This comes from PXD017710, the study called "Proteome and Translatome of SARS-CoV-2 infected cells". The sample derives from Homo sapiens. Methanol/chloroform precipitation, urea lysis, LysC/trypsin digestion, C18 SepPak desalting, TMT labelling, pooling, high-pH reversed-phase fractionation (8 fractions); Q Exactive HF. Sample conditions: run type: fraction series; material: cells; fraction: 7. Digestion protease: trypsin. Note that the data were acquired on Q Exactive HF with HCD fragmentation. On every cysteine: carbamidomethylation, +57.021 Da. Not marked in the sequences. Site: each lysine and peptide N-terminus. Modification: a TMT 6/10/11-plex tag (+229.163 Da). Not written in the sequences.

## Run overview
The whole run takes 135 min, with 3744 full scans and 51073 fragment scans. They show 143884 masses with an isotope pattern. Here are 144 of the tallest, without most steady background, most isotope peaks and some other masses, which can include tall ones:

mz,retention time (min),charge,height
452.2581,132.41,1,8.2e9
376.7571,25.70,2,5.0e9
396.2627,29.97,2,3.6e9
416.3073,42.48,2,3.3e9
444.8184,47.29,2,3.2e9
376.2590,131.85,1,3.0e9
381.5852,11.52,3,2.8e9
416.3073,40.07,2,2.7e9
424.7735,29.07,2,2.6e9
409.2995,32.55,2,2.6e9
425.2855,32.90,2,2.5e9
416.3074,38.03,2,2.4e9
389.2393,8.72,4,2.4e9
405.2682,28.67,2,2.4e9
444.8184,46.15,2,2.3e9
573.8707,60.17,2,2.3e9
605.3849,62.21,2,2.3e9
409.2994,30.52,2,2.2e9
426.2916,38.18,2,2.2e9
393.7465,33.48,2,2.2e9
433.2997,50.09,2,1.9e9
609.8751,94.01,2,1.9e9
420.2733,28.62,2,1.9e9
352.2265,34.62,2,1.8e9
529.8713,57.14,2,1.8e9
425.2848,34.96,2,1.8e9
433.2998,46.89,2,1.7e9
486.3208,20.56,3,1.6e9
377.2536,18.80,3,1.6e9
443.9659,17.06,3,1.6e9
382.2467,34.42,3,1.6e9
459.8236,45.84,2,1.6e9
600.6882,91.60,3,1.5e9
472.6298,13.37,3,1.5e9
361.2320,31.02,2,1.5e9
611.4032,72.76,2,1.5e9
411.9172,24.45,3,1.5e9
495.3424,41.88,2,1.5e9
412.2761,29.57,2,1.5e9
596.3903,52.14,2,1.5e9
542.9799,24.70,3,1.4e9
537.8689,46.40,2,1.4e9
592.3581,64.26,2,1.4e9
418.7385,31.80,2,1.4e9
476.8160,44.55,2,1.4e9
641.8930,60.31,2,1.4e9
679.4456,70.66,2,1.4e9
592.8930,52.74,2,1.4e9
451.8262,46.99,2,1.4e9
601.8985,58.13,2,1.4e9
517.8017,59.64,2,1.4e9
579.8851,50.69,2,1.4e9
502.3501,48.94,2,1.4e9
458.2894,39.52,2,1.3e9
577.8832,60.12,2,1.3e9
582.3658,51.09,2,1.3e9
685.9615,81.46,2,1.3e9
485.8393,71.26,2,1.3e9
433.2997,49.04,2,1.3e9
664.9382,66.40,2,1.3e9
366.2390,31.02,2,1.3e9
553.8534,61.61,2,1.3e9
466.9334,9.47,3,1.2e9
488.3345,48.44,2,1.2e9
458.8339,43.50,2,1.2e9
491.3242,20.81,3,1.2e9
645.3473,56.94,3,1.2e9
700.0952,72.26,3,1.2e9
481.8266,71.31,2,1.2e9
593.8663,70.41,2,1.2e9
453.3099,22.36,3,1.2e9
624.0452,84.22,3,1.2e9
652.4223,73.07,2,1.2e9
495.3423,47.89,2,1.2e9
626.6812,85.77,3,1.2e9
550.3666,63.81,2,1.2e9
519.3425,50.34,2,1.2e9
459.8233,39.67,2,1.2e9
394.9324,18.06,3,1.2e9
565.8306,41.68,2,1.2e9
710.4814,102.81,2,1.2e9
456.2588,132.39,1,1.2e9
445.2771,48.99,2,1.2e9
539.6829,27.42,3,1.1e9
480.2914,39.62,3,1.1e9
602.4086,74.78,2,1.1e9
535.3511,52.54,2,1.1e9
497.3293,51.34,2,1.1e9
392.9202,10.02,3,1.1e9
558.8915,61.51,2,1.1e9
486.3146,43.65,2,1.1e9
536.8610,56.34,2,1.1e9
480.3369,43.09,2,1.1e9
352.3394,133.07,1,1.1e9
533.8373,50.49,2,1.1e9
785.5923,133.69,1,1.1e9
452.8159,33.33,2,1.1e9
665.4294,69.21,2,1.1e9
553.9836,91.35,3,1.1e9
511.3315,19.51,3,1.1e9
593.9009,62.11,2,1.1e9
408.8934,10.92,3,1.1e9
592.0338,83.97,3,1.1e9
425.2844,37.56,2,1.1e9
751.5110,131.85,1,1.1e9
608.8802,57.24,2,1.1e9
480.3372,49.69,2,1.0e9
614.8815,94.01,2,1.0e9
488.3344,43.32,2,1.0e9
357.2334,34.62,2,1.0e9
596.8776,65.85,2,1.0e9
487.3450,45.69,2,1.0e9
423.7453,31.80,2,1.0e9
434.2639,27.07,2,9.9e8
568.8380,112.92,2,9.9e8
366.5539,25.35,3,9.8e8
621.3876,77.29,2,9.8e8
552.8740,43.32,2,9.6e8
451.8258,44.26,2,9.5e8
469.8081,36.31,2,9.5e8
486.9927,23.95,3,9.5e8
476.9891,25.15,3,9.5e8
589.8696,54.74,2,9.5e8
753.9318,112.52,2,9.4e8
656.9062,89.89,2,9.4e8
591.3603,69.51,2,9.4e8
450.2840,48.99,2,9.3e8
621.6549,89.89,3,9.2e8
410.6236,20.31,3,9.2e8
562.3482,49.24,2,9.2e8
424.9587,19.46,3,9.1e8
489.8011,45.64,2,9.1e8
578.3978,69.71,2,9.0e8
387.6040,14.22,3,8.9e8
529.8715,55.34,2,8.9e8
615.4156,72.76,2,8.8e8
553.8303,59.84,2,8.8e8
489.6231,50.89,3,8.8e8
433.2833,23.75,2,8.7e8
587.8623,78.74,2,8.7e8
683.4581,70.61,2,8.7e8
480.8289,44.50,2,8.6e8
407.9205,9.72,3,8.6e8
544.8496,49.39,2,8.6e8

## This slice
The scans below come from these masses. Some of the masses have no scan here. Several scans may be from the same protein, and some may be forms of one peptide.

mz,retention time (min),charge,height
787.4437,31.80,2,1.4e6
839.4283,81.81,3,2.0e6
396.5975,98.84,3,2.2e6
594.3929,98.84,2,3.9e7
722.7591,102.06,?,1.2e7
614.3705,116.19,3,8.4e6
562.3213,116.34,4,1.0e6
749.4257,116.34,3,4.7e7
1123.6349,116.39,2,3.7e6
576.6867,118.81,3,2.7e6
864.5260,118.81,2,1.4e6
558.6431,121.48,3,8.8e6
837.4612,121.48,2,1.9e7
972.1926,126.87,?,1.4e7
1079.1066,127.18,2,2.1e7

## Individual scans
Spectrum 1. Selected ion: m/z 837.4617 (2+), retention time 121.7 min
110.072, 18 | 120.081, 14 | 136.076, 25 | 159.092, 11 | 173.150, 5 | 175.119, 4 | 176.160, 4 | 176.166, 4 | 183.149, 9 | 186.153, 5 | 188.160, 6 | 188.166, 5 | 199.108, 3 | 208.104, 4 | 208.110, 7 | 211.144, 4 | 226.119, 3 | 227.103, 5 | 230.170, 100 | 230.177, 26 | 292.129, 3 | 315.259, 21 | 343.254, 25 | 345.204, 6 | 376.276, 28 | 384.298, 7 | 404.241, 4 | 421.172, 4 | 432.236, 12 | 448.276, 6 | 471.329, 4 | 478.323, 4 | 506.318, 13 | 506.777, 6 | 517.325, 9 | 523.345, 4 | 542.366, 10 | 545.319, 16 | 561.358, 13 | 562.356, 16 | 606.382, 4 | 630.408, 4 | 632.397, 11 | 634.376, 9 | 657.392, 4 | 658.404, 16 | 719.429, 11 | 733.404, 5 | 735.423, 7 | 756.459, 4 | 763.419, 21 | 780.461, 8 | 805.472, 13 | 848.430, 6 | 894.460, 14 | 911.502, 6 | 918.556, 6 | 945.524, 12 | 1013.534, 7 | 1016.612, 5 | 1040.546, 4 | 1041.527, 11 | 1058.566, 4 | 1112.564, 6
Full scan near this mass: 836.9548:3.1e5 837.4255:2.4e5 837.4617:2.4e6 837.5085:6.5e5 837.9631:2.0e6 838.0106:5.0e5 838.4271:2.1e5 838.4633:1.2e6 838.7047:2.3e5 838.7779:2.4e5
Peptide call: LYQEMFAWK
Assignment confidence: firm, 99%
Matched peaks: imm(F) 120.081 | imm(Y) 136.076 | imm(W) 159.092 | tag ion 230.170 | a1 315.259 | b1 343.254 | y1 376.276 | internal YQE 421.172 | a2 478.323 | b2 506.318 | y2 562.356 | a3 606.382 | b3 634.376 | a4 735.423 | b4 763.419 | y4 780.461 | b5 894.460 | y5 911.502 | a6 1013.534 | y6 1040.546 | b6 1041.527 | b7 1112.564

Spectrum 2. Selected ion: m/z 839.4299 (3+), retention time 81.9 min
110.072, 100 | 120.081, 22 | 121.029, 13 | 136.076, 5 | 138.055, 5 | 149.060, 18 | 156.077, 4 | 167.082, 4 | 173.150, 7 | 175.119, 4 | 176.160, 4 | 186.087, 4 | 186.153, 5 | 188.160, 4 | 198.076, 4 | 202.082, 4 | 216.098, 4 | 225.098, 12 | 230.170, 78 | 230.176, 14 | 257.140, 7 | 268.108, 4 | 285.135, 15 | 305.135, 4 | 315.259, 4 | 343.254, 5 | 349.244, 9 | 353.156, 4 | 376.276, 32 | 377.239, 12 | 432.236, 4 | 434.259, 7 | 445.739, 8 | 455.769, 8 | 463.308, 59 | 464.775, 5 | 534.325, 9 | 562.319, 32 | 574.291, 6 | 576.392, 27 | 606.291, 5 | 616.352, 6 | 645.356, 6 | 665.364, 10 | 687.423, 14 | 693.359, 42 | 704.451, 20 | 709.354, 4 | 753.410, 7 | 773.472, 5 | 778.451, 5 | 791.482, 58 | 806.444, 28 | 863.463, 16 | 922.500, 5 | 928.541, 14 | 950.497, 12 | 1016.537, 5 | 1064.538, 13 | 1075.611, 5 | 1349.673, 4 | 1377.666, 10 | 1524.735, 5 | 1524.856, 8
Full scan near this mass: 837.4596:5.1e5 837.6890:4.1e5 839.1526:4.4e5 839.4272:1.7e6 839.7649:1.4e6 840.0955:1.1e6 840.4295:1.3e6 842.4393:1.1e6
Peptide call: FGQMLGSNM(ox)TEFHSQISK
Assignment confidence: firm, 99%
Matched peaks: imm(H) 110.072 | imm(F) 120.081 | internal GQ 186.087 | internal SN 202.082 | internal SQ 216.098 | internal HS 225.098 | tag ion 230.170 | internal FH-CO 257.140 | internal FH 285.135 | a1 349.244 | internal HSQ 353.156 | y1 376.276 | b1 377.239 | b2 434.259 | y6-H2O++ 455.769 | y2 463.308 | y6++ 464.775 | a3 534.325 | b3 562.319 | y3 576.392 | a4 665.364 | y4-NH3 687.423 | b4 693.359 | y4 704.451 | y5-H2O 773.472 | a5 778.451 | y5 791.482 | b5 806.444 | b6 863.463 | a7 922.500 | y6 928.541 | b7 950.497 | b8 1064.538 | y7 1075.611 | b11-CH4SO 1377.666 | b12-CH4SO 1524.735

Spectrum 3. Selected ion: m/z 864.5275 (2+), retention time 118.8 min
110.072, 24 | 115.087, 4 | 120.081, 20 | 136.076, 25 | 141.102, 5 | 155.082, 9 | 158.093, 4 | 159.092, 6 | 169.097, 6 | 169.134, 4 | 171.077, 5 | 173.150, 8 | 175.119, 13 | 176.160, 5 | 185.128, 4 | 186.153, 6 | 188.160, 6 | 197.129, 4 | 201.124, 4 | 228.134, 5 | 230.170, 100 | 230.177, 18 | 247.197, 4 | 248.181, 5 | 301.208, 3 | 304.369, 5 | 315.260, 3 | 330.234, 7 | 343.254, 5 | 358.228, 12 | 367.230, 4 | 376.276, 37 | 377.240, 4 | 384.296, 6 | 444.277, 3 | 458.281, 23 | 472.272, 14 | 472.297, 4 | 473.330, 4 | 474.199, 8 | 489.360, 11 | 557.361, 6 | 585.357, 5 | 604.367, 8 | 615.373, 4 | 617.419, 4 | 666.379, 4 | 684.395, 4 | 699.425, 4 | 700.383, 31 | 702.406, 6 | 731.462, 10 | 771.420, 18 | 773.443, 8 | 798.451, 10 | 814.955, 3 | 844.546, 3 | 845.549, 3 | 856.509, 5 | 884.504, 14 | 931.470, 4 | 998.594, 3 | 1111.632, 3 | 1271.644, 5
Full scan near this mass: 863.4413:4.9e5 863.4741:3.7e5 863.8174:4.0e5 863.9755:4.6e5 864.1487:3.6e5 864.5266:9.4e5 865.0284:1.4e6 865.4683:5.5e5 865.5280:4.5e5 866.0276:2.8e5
Peptide call: QNLDALLNQLK
Assignment confidence: firm, 99%
Matched peaks: tag ion 230.170 | a1 330.234 | b1 358.228 | y1 376.276 | a2 444.277 | b2 472.272 | y2 489.360 | a3 557.361 | b3 585.357 | y3 617.419 | b4 700.383 | y4 731.462 | b5 771.420 | y5 844.546 | y5 M+1 845.549 | a6 856.509 | b6 884.504 | b8 1111.632

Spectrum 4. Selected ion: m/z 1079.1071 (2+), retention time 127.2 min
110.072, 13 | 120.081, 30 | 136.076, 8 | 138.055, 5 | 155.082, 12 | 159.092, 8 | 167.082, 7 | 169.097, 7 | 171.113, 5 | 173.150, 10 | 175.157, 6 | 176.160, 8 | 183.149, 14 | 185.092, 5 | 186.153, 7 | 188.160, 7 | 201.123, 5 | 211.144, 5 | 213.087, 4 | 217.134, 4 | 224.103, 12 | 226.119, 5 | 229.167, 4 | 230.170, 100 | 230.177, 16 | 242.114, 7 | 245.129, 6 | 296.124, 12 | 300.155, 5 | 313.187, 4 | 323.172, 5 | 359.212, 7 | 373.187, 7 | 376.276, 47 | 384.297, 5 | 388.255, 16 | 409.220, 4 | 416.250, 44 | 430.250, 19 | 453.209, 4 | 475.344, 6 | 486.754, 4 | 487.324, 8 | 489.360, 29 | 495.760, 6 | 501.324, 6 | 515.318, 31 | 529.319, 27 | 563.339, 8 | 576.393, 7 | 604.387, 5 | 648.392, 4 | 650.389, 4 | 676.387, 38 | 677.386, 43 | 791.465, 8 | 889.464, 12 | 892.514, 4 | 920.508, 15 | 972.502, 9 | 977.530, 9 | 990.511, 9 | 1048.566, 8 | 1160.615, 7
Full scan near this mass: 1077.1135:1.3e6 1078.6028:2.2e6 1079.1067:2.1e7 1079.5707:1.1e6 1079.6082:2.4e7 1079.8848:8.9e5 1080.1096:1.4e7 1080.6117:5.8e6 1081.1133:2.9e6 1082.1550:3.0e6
Peptide call: WVYLEGIFTGSADIK
Assignment confidence: firm, 99%
Matched peaks: imm(F) 120.081 | imm(Y) 136.076 | imm(W) 159.092 | tag ion 230.170 | internal LEG 300.155 | y1 376.276 | a1 388.255 | b1 416.250 | a2 487.324 | y2 489.360 | b2 515.318 | y3 604.387 | a3 650.389 | b4 791.465 | a5 892.514 | b5 920.508 | b6 977.530

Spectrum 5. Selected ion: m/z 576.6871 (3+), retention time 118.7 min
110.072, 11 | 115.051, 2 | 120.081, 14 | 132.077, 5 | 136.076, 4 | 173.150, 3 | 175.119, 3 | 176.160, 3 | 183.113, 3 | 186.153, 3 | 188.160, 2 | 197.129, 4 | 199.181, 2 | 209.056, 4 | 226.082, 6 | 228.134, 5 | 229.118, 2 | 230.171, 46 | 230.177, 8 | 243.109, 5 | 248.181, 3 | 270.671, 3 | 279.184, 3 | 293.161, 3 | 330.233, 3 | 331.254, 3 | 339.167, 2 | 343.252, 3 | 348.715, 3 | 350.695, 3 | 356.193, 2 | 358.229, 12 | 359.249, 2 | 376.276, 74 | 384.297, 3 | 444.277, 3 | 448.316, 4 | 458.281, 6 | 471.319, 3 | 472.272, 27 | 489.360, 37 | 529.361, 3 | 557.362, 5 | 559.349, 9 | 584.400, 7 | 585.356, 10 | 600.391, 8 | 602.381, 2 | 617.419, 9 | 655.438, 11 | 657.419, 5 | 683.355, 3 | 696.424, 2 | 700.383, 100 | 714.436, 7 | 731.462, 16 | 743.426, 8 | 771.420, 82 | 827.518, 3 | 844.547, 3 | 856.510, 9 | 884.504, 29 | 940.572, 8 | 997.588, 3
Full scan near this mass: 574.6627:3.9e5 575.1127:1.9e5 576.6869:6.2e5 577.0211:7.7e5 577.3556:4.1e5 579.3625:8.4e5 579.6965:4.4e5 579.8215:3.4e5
The same neutral mass as scan 3, at another charge and at about the same time. Recurring here: scan 3's b4, b5, b6, y1, y2, y3, y4 and y5.
Peptide call: QNLDALLNQLK
Assignment confidence: firm, 99%
Matched peaks: internal NL 228.134 | internal LD 229.118 | tag ion 230.171 | internal NQ 243.109 | a1 330.233 | internal LNQ 356.193 | b1 358.229 | y1-NH3 359.249 | y1 376.276 | a2 444.277 | b2 472.272 | y2 489.360 | a3 557.362 | b3 585.356 | y3-NH3 600.391 | y3 617.419 | b4-NH3 683.355 | b4 700.383 | y4-NH3 714.436 | y4 731.462 | a5 743.426 | b5 771.420 | y5-NH3 827.518 | y5 844.547 | a6 856.510 | b6 884.504 | b7 997.588

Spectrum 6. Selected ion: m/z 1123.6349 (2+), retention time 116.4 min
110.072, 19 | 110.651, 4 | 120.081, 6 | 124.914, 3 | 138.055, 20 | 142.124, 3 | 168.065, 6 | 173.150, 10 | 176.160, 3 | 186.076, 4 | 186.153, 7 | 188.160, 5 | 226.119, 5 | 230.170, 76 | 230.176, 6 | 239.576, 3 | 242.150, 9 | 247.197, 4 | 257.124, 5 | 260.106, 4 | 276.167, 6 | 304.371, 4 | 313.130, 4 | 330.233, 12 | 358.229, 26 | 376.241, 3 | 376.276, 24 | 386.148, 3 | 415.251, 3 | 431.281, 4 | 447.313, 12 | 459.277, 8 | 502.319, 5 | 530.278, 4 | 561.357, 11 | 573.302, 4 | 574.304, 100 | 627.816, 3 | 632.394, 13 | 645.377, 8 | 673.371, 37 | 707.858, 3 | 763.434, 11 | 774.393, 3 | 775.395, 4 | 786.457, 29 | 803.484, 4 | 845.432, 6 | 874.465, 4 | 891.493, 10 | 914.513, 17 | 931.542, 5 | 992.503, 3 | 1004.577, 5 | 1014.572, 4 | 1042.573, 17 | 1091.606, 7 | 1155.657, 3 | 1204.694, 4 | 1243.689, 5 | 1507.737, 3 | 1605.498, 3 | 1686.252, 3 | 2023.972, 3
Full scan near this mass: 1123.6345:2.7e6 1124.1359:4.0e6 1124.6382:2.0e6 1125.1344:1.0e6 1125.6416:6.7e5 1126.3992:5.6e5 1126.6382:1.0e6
Peptide call: QTDVLQQLSIQMANAK
Assignment confidence: firm, 99%
Matched peaks: tag ion 230.170 | internal LQ 242.150 | internal QQ 257.124 | internal QM 260.106 | a1 330.233 | b1 358.229 | y1 376.276 | a2 431.281 | y2 447.313 | b2 459.277 | y3 561.357 | b3 574.304 | y4 632.394 | a4 645.377 | b4 673.371 | y5 763.434 | b5 786.457 | y6-NH3 874.465 | y6 891.493 | b6 914.513 | y7 1004.577 | a7 1014.572 | b7 1042.573 | y8 1091.606 | b8 1155.657 | y9 1204.694

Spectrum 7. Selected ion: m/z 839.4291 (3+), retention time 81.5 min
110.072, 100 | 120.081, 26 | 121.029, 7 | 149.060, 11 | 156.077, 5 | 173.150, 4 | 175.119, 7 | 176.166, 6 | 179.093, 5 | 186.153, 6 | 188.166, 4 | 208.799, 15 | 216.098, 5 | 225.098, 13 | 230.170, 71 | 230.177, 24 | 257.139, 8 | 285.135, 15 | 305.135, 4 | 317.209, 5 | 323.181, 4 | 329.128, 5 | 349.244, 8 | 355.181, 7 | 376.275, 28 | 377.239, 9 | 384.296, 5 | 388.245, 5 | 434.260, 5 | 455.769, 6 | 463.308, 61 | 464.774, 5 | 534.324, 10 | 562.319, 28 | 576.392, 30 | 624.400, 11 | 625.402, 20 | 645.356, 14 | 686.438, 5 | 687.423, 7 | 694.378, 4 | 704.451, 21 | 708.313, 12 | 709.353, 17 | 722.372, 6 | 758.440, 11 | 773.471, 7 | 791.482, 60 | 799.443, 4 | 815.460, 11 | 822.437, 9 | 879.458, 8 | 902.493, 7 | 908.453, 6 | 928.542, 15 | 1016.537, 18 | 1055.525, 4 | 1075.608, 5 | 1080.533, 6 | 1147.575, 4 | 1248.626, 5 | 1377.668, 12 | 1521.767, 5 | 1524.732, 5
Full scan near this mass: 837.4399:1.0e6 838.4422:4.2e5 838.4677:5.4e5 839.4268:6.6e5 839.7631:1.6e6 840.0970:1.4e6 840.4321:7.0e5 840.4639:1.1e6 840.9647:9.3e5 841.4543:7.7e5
The same precursor as scan 2 and at about the same time. A modification may sit on another residue here, which would move the fragments between the two sites. Recurring here: scan 2's y1, y2, y3, y4, y5, y6, y6++ and y7.
Peptide call: FGQM(ox)LGSNMTEFHSQISK
Assignment confidence: firm, 99%
Matched peaks: imm(H) 110.072 | imm(F) 120.081 | internal SQ 216.098 | internal HS 225.098 | tag ion 230.170 | internal FH-CO 257.139 | internal FH 285.135 | a1 349.244 | y1 376.275 | b1 377.239 | b2 434.260 | y6-H2O++ 455.769 | y2 463.308 | y6++ 464.774 | a3 534.324 | b3 562.319 | y3 576.392 | b4-CH4SO 645.356 | y4-H2O 686.438 | y4-NH3 687.423 | y4 704.451 | b4 709.353 | b5-CH4SO 758.440 | y5-H2O 773.471 | y5 791.482 | b6-CH4SO 815.460 | b5 822.437 | b6 879.458 | b7-CH4SO 902.493 | y6 928.542 | b8-CH4SO 1016.537 | y7 1075.608 | b8 1080.533 | b9-CH4SO 1147.575 | b10-CH4SO 1248.626 | b11-CH4SO 1377.668 | b12-CH4SO 1524.732

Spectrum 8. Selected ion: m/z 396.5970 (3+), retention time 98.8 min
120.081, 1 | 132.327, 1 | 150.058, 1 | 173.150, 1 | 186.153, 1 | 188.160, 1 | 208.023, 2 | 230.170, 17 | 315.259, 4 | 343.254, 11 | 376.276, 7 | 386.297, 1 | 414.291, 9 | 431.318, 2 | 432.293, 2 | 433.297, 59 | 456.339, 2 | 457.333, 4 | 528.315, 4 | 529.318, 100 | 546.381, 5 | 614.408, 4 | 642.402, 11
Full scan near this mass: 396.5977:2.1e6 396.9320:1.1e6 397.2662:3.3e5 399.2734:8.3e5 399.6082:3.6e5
Peptide call: LADLLGK
Assignment confidence: firm, 99%
Matched peaks: tag ion 230.170 | a1 315.259 | b1 343.254 | y1 376.276 | a2 386.297 | b2 414.291 | y2 433.297 | b3 529.318 | y3 546.381 | a4 614.408 | b4 642.402

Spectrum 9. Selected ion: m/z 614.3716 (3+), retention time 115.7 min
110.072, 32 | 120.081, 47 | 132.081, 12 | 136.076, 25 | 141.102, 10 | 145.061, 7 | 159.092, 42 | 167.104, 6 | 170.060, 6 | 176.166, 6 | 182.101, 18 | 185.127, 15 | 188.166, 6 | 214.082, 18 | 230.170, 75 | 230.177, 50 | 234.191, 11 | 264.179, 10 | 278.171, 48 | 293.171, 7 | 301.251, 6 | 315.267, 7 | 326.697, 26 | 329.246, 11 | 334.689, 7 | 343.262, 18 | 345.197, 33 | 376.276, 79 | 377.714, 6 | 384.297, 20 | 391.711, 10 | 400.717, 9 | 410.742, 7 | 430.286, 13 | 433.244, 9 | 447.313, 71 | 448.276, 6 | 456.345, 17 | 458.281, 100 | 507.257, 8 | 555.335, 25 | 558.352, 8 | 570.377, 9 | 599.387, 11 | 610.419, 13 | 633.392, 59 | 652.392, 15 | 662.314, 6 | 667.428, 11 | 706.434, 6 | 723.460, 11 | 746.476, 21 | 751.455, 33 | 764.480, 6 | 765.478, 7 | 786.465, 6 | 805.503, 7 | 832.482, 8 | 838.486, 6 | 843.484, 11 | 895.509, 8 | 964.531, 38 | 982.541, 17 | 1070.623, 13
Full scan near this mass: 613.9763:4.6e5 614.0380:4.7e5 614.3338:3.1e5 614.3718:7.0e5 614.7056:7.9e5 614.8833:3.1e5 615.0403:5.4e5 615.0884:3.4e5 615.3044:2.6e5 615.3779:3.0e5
Peptide call: DLPPVSGSIIWAK
Assignment confidence: firm, 99%
Matched peaks: internal SG 145.061 | imm(W) 159.092 | tag ion 230.170 | b1 345.197 | y1 376.276 | y5++ 430.286 | y2 447.313 | b2 458.281 | b3 555.335 | y3 633.392 | b4 652.392 | a5 723.460 | y4 746.476 | b5 751.455 | b6 838.486 | b7 895.509 | b8-H2O 964.531 | b8 982.541

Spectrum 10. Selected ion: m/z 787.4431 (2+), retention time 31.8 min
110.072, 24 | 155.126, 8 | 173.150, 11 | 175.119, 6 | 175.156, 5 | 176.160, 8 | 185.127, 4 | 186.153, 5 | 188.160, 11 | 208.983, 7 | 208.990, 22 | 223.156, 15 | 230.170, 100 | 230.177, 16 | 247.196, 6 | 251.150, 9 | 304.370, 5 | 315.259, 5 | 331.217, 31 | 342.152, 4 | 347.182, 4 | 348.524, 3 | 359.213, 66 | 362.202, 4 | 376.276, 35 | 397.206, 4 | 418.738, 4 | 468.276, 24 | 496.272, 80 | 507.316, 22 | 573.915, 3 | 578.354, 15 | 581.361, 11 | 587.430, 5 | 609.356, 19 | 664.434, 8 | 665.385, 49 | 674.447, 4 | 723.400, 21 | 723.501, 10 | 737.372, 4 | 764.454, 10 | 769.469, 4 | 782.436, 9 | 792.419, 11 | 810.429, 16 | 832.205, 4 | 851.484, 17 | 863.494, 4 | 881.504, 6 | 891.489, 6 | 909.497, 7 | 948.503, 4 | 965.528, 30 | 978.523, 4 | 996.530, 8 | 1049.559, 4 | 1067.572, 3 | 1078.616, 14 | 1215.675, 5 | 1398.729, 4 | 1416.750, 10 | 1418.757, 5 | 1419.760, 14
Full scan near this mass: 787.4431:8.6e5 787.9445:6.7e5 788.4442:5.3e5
Peptide call: EHINSVSAMK
Assignment confidence: firm, 99%
Matched peaks: imm(H) 110.072 | internal HI-CO 223.156 | tag ion 230.170 | internal HI 251.150 | a1 331.217 | b1 359.213 | y1 376.276 | b5-NH3++ 397.206 | a2 468.276 | b2 496.272 | y2 507.316 | y3 578.354 | a3 581.361 | b3 609.356 | y4 665.385 | b4 723.400 | y5 764.454 | a5 782.436 | b5-H2O 792.419 | b5 810.429 | y6 851.484 | a6 881.504 | b6-H2O 891.489 | b6 909.497 | y7-NH3 948.503 | y7 965.528 | b7-H2O 978.523 | b7 996.530 | b8-H2O 1049.559 | b8 1067.572 | y8 1078.616 | y9 1215.675

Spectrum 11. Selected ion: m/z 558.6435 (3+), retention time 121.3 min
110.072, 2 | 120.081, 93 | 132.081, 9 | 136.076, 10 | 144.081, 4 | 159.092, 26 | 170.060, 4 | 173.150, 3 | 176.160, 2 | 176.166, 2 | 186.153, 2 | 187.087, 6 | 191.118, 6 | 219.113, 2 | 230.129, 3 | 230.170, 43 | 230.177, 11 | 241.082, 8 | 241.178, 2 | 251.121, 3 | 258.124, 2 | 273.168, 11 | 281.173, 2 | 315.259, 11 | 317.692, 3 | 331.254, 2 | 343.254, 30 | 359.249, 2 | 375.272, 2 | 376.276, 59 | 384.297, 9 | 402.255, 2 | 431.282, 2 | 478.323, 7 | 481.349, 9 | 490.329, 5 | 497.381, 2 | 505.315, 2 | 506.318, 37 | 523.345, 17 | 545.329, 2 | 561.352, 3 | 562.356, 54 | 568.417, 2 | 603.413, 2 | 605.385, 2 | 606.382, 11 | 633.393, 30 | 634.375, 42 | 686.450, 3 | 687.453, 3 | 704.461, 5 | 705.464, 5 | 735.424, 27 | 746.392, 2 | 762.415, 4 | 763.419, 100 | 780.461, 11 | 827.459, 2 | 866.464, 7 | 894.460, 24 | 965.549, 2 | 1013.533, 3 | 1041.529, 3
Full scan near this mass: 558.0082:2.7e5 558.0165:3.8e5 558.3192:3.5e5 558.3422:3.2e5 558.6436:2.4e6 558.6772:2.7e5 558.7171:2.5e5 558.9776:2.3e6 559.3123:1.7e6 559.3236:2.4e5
Same neutral mass as scan 1, at another charge and at about the same time. Shared peaks include that scan's b2, b3, b4, b5, b6, y1, y2 and y4.
Peptide call: LYQEMFAWK
Assignment confidence: firm, 99%
Matched peaks: imm(F) 120.081 | imm(Y) 136.076 | imm(W) 159.092 | internal FA-CO 191.118 | internal FA 219.113 | internal AW-CO 230.129 | tag ion 230.170 | internal AW 258.124 | y2-NH3++ 273.168 | a1 315.259 | b1 343.254 | y1-NH3 359.249 | y1 376.276 | a2 478.323 | b2 506.318 | y2-NH3 545.329 | y2 562.356 | a3 606.382 | y3 633.393 | b3 634.375 | a4 735.424 | b4-NH3 746.392 | b4 763.419 | y4 780.461 | a5 866.464 | b5 894.460 | a6 1013.533 | b6 1041.529

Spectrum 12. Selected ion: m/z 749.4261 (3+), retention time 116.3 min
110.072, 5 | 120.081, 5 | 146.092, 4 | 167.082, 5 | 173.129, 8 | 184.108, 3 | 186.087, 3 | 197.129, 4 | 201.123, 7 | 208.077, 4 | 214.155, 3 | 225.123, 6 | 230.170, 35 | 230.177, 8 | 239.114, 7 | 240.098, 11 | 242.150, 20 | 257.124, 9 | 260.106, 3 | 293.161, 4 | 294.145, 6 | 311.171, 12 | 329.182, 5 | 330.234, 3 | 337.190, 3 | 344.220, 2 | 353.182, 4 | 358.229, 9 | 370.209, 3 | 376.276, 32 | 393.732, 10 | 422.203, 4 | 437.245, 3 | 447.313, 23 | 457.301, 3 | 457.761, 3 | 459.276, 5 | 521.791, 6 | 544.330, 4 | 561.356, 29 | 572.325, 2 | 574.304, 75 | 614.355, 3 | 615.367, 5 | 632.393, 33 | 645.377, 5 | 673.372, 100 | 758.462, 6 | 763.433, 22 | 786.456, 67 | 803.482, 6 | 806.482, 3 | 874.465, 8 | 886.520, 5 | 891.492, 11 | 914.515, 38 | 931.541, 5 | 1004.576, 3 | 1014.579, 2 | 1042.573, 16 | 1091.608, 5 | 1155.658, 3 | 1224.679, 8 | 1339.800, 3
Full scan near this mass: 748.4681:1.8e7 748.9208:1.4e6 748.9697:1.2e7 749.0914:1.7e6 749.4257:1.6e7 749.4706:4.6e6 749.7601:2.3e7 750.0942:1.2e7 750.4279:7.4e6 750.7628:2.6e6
Same neutral mass as scan 6, at another charge and at about the same time. Shared peaks include scan 6's y1, y2, y3, y4, y5, y6, y7 and y8.
Peptide call: QTDVLQQLSIQMANAK
Assignment confidence: firm, 99%
Matched peaks: internal LS-CO 173.129 | internal AN 186.087 | internal LS 201.123 | internal LQ-CO 214.155 | tag ion 230.170 | internal LQ 242.150 | internal QQ 257.124 | internal QM 260.106 | internal QLS-H2O 311.171 | internal QLS 329.182 | a1 330.234 | b1 358.229 | internal LQQ 370.209 | y1 376.276 | y2 447.313 | b2 459.276 | y3-NH3 544.330 | y3 561.356 | b3 574.304 | y4-NH3 615.367 | y4 632.393 | a4 645.377 | b4 673.372 | a5 758.462 | y5 763.433 | b5 786.456 | y6-NH3 874.465 | a6 886.520 | y6 891.492 | b6 914.515 | y7 1004.576 | a7 1014.579 | b7 1042.573 | y8 1091.608 | b8 1155.658 | b9-H2O 1224.679

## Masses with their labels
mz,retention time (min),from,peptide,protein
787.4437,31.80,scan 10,EHINSVSAMK,DYNC1H1
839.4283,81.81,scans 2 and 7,FGQMLGSNM(ox)TEFHSQISK,DYNC1H1
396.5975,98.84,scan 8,LADLLGK,DYNC1H1
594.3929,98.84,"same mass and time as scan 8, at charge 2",LADLLGK,DYNC1H1
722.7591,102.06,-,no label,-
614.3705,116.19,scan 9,DLPPVSGSIIWAK,DYNC1H1
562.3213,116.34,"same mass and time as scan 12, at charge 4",QTDVLQQLSIQMANAK,DYNC1H1
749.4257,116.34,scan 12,QTDVLQQLSIQMANAK,DYNC1H1
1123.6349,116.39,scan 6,QTDVLQQLSIQMANAK,DYNC1H1
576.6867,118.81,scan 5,QNLDALLNQLK,DYNC1H1
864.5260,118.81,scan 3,QNLDALLNQLK,DYNC1H1
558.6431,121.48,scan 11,LYQEMFAWK,DYNC1H1
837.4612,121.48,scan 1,LYQEMFAWK,DYNC1H1
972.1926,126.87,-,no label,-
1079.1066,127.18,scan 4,WVYLEGIFTGSADIK,DYNC1H1

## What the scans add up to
- Scans 1, 2, 3, 4, 5, 6, 7, 8, 9, 10, 11 and 12: 8 peptides of Cytoplasmic dynein 1 heavy chain 1 (DYNC1H1, Q14204). These scans cover residues 640-652, 982-990, 1131-1148, 1361-1371, 1499-1508, 1544-1558, 1604-1610 and 1850-1865 of its 4646 residues.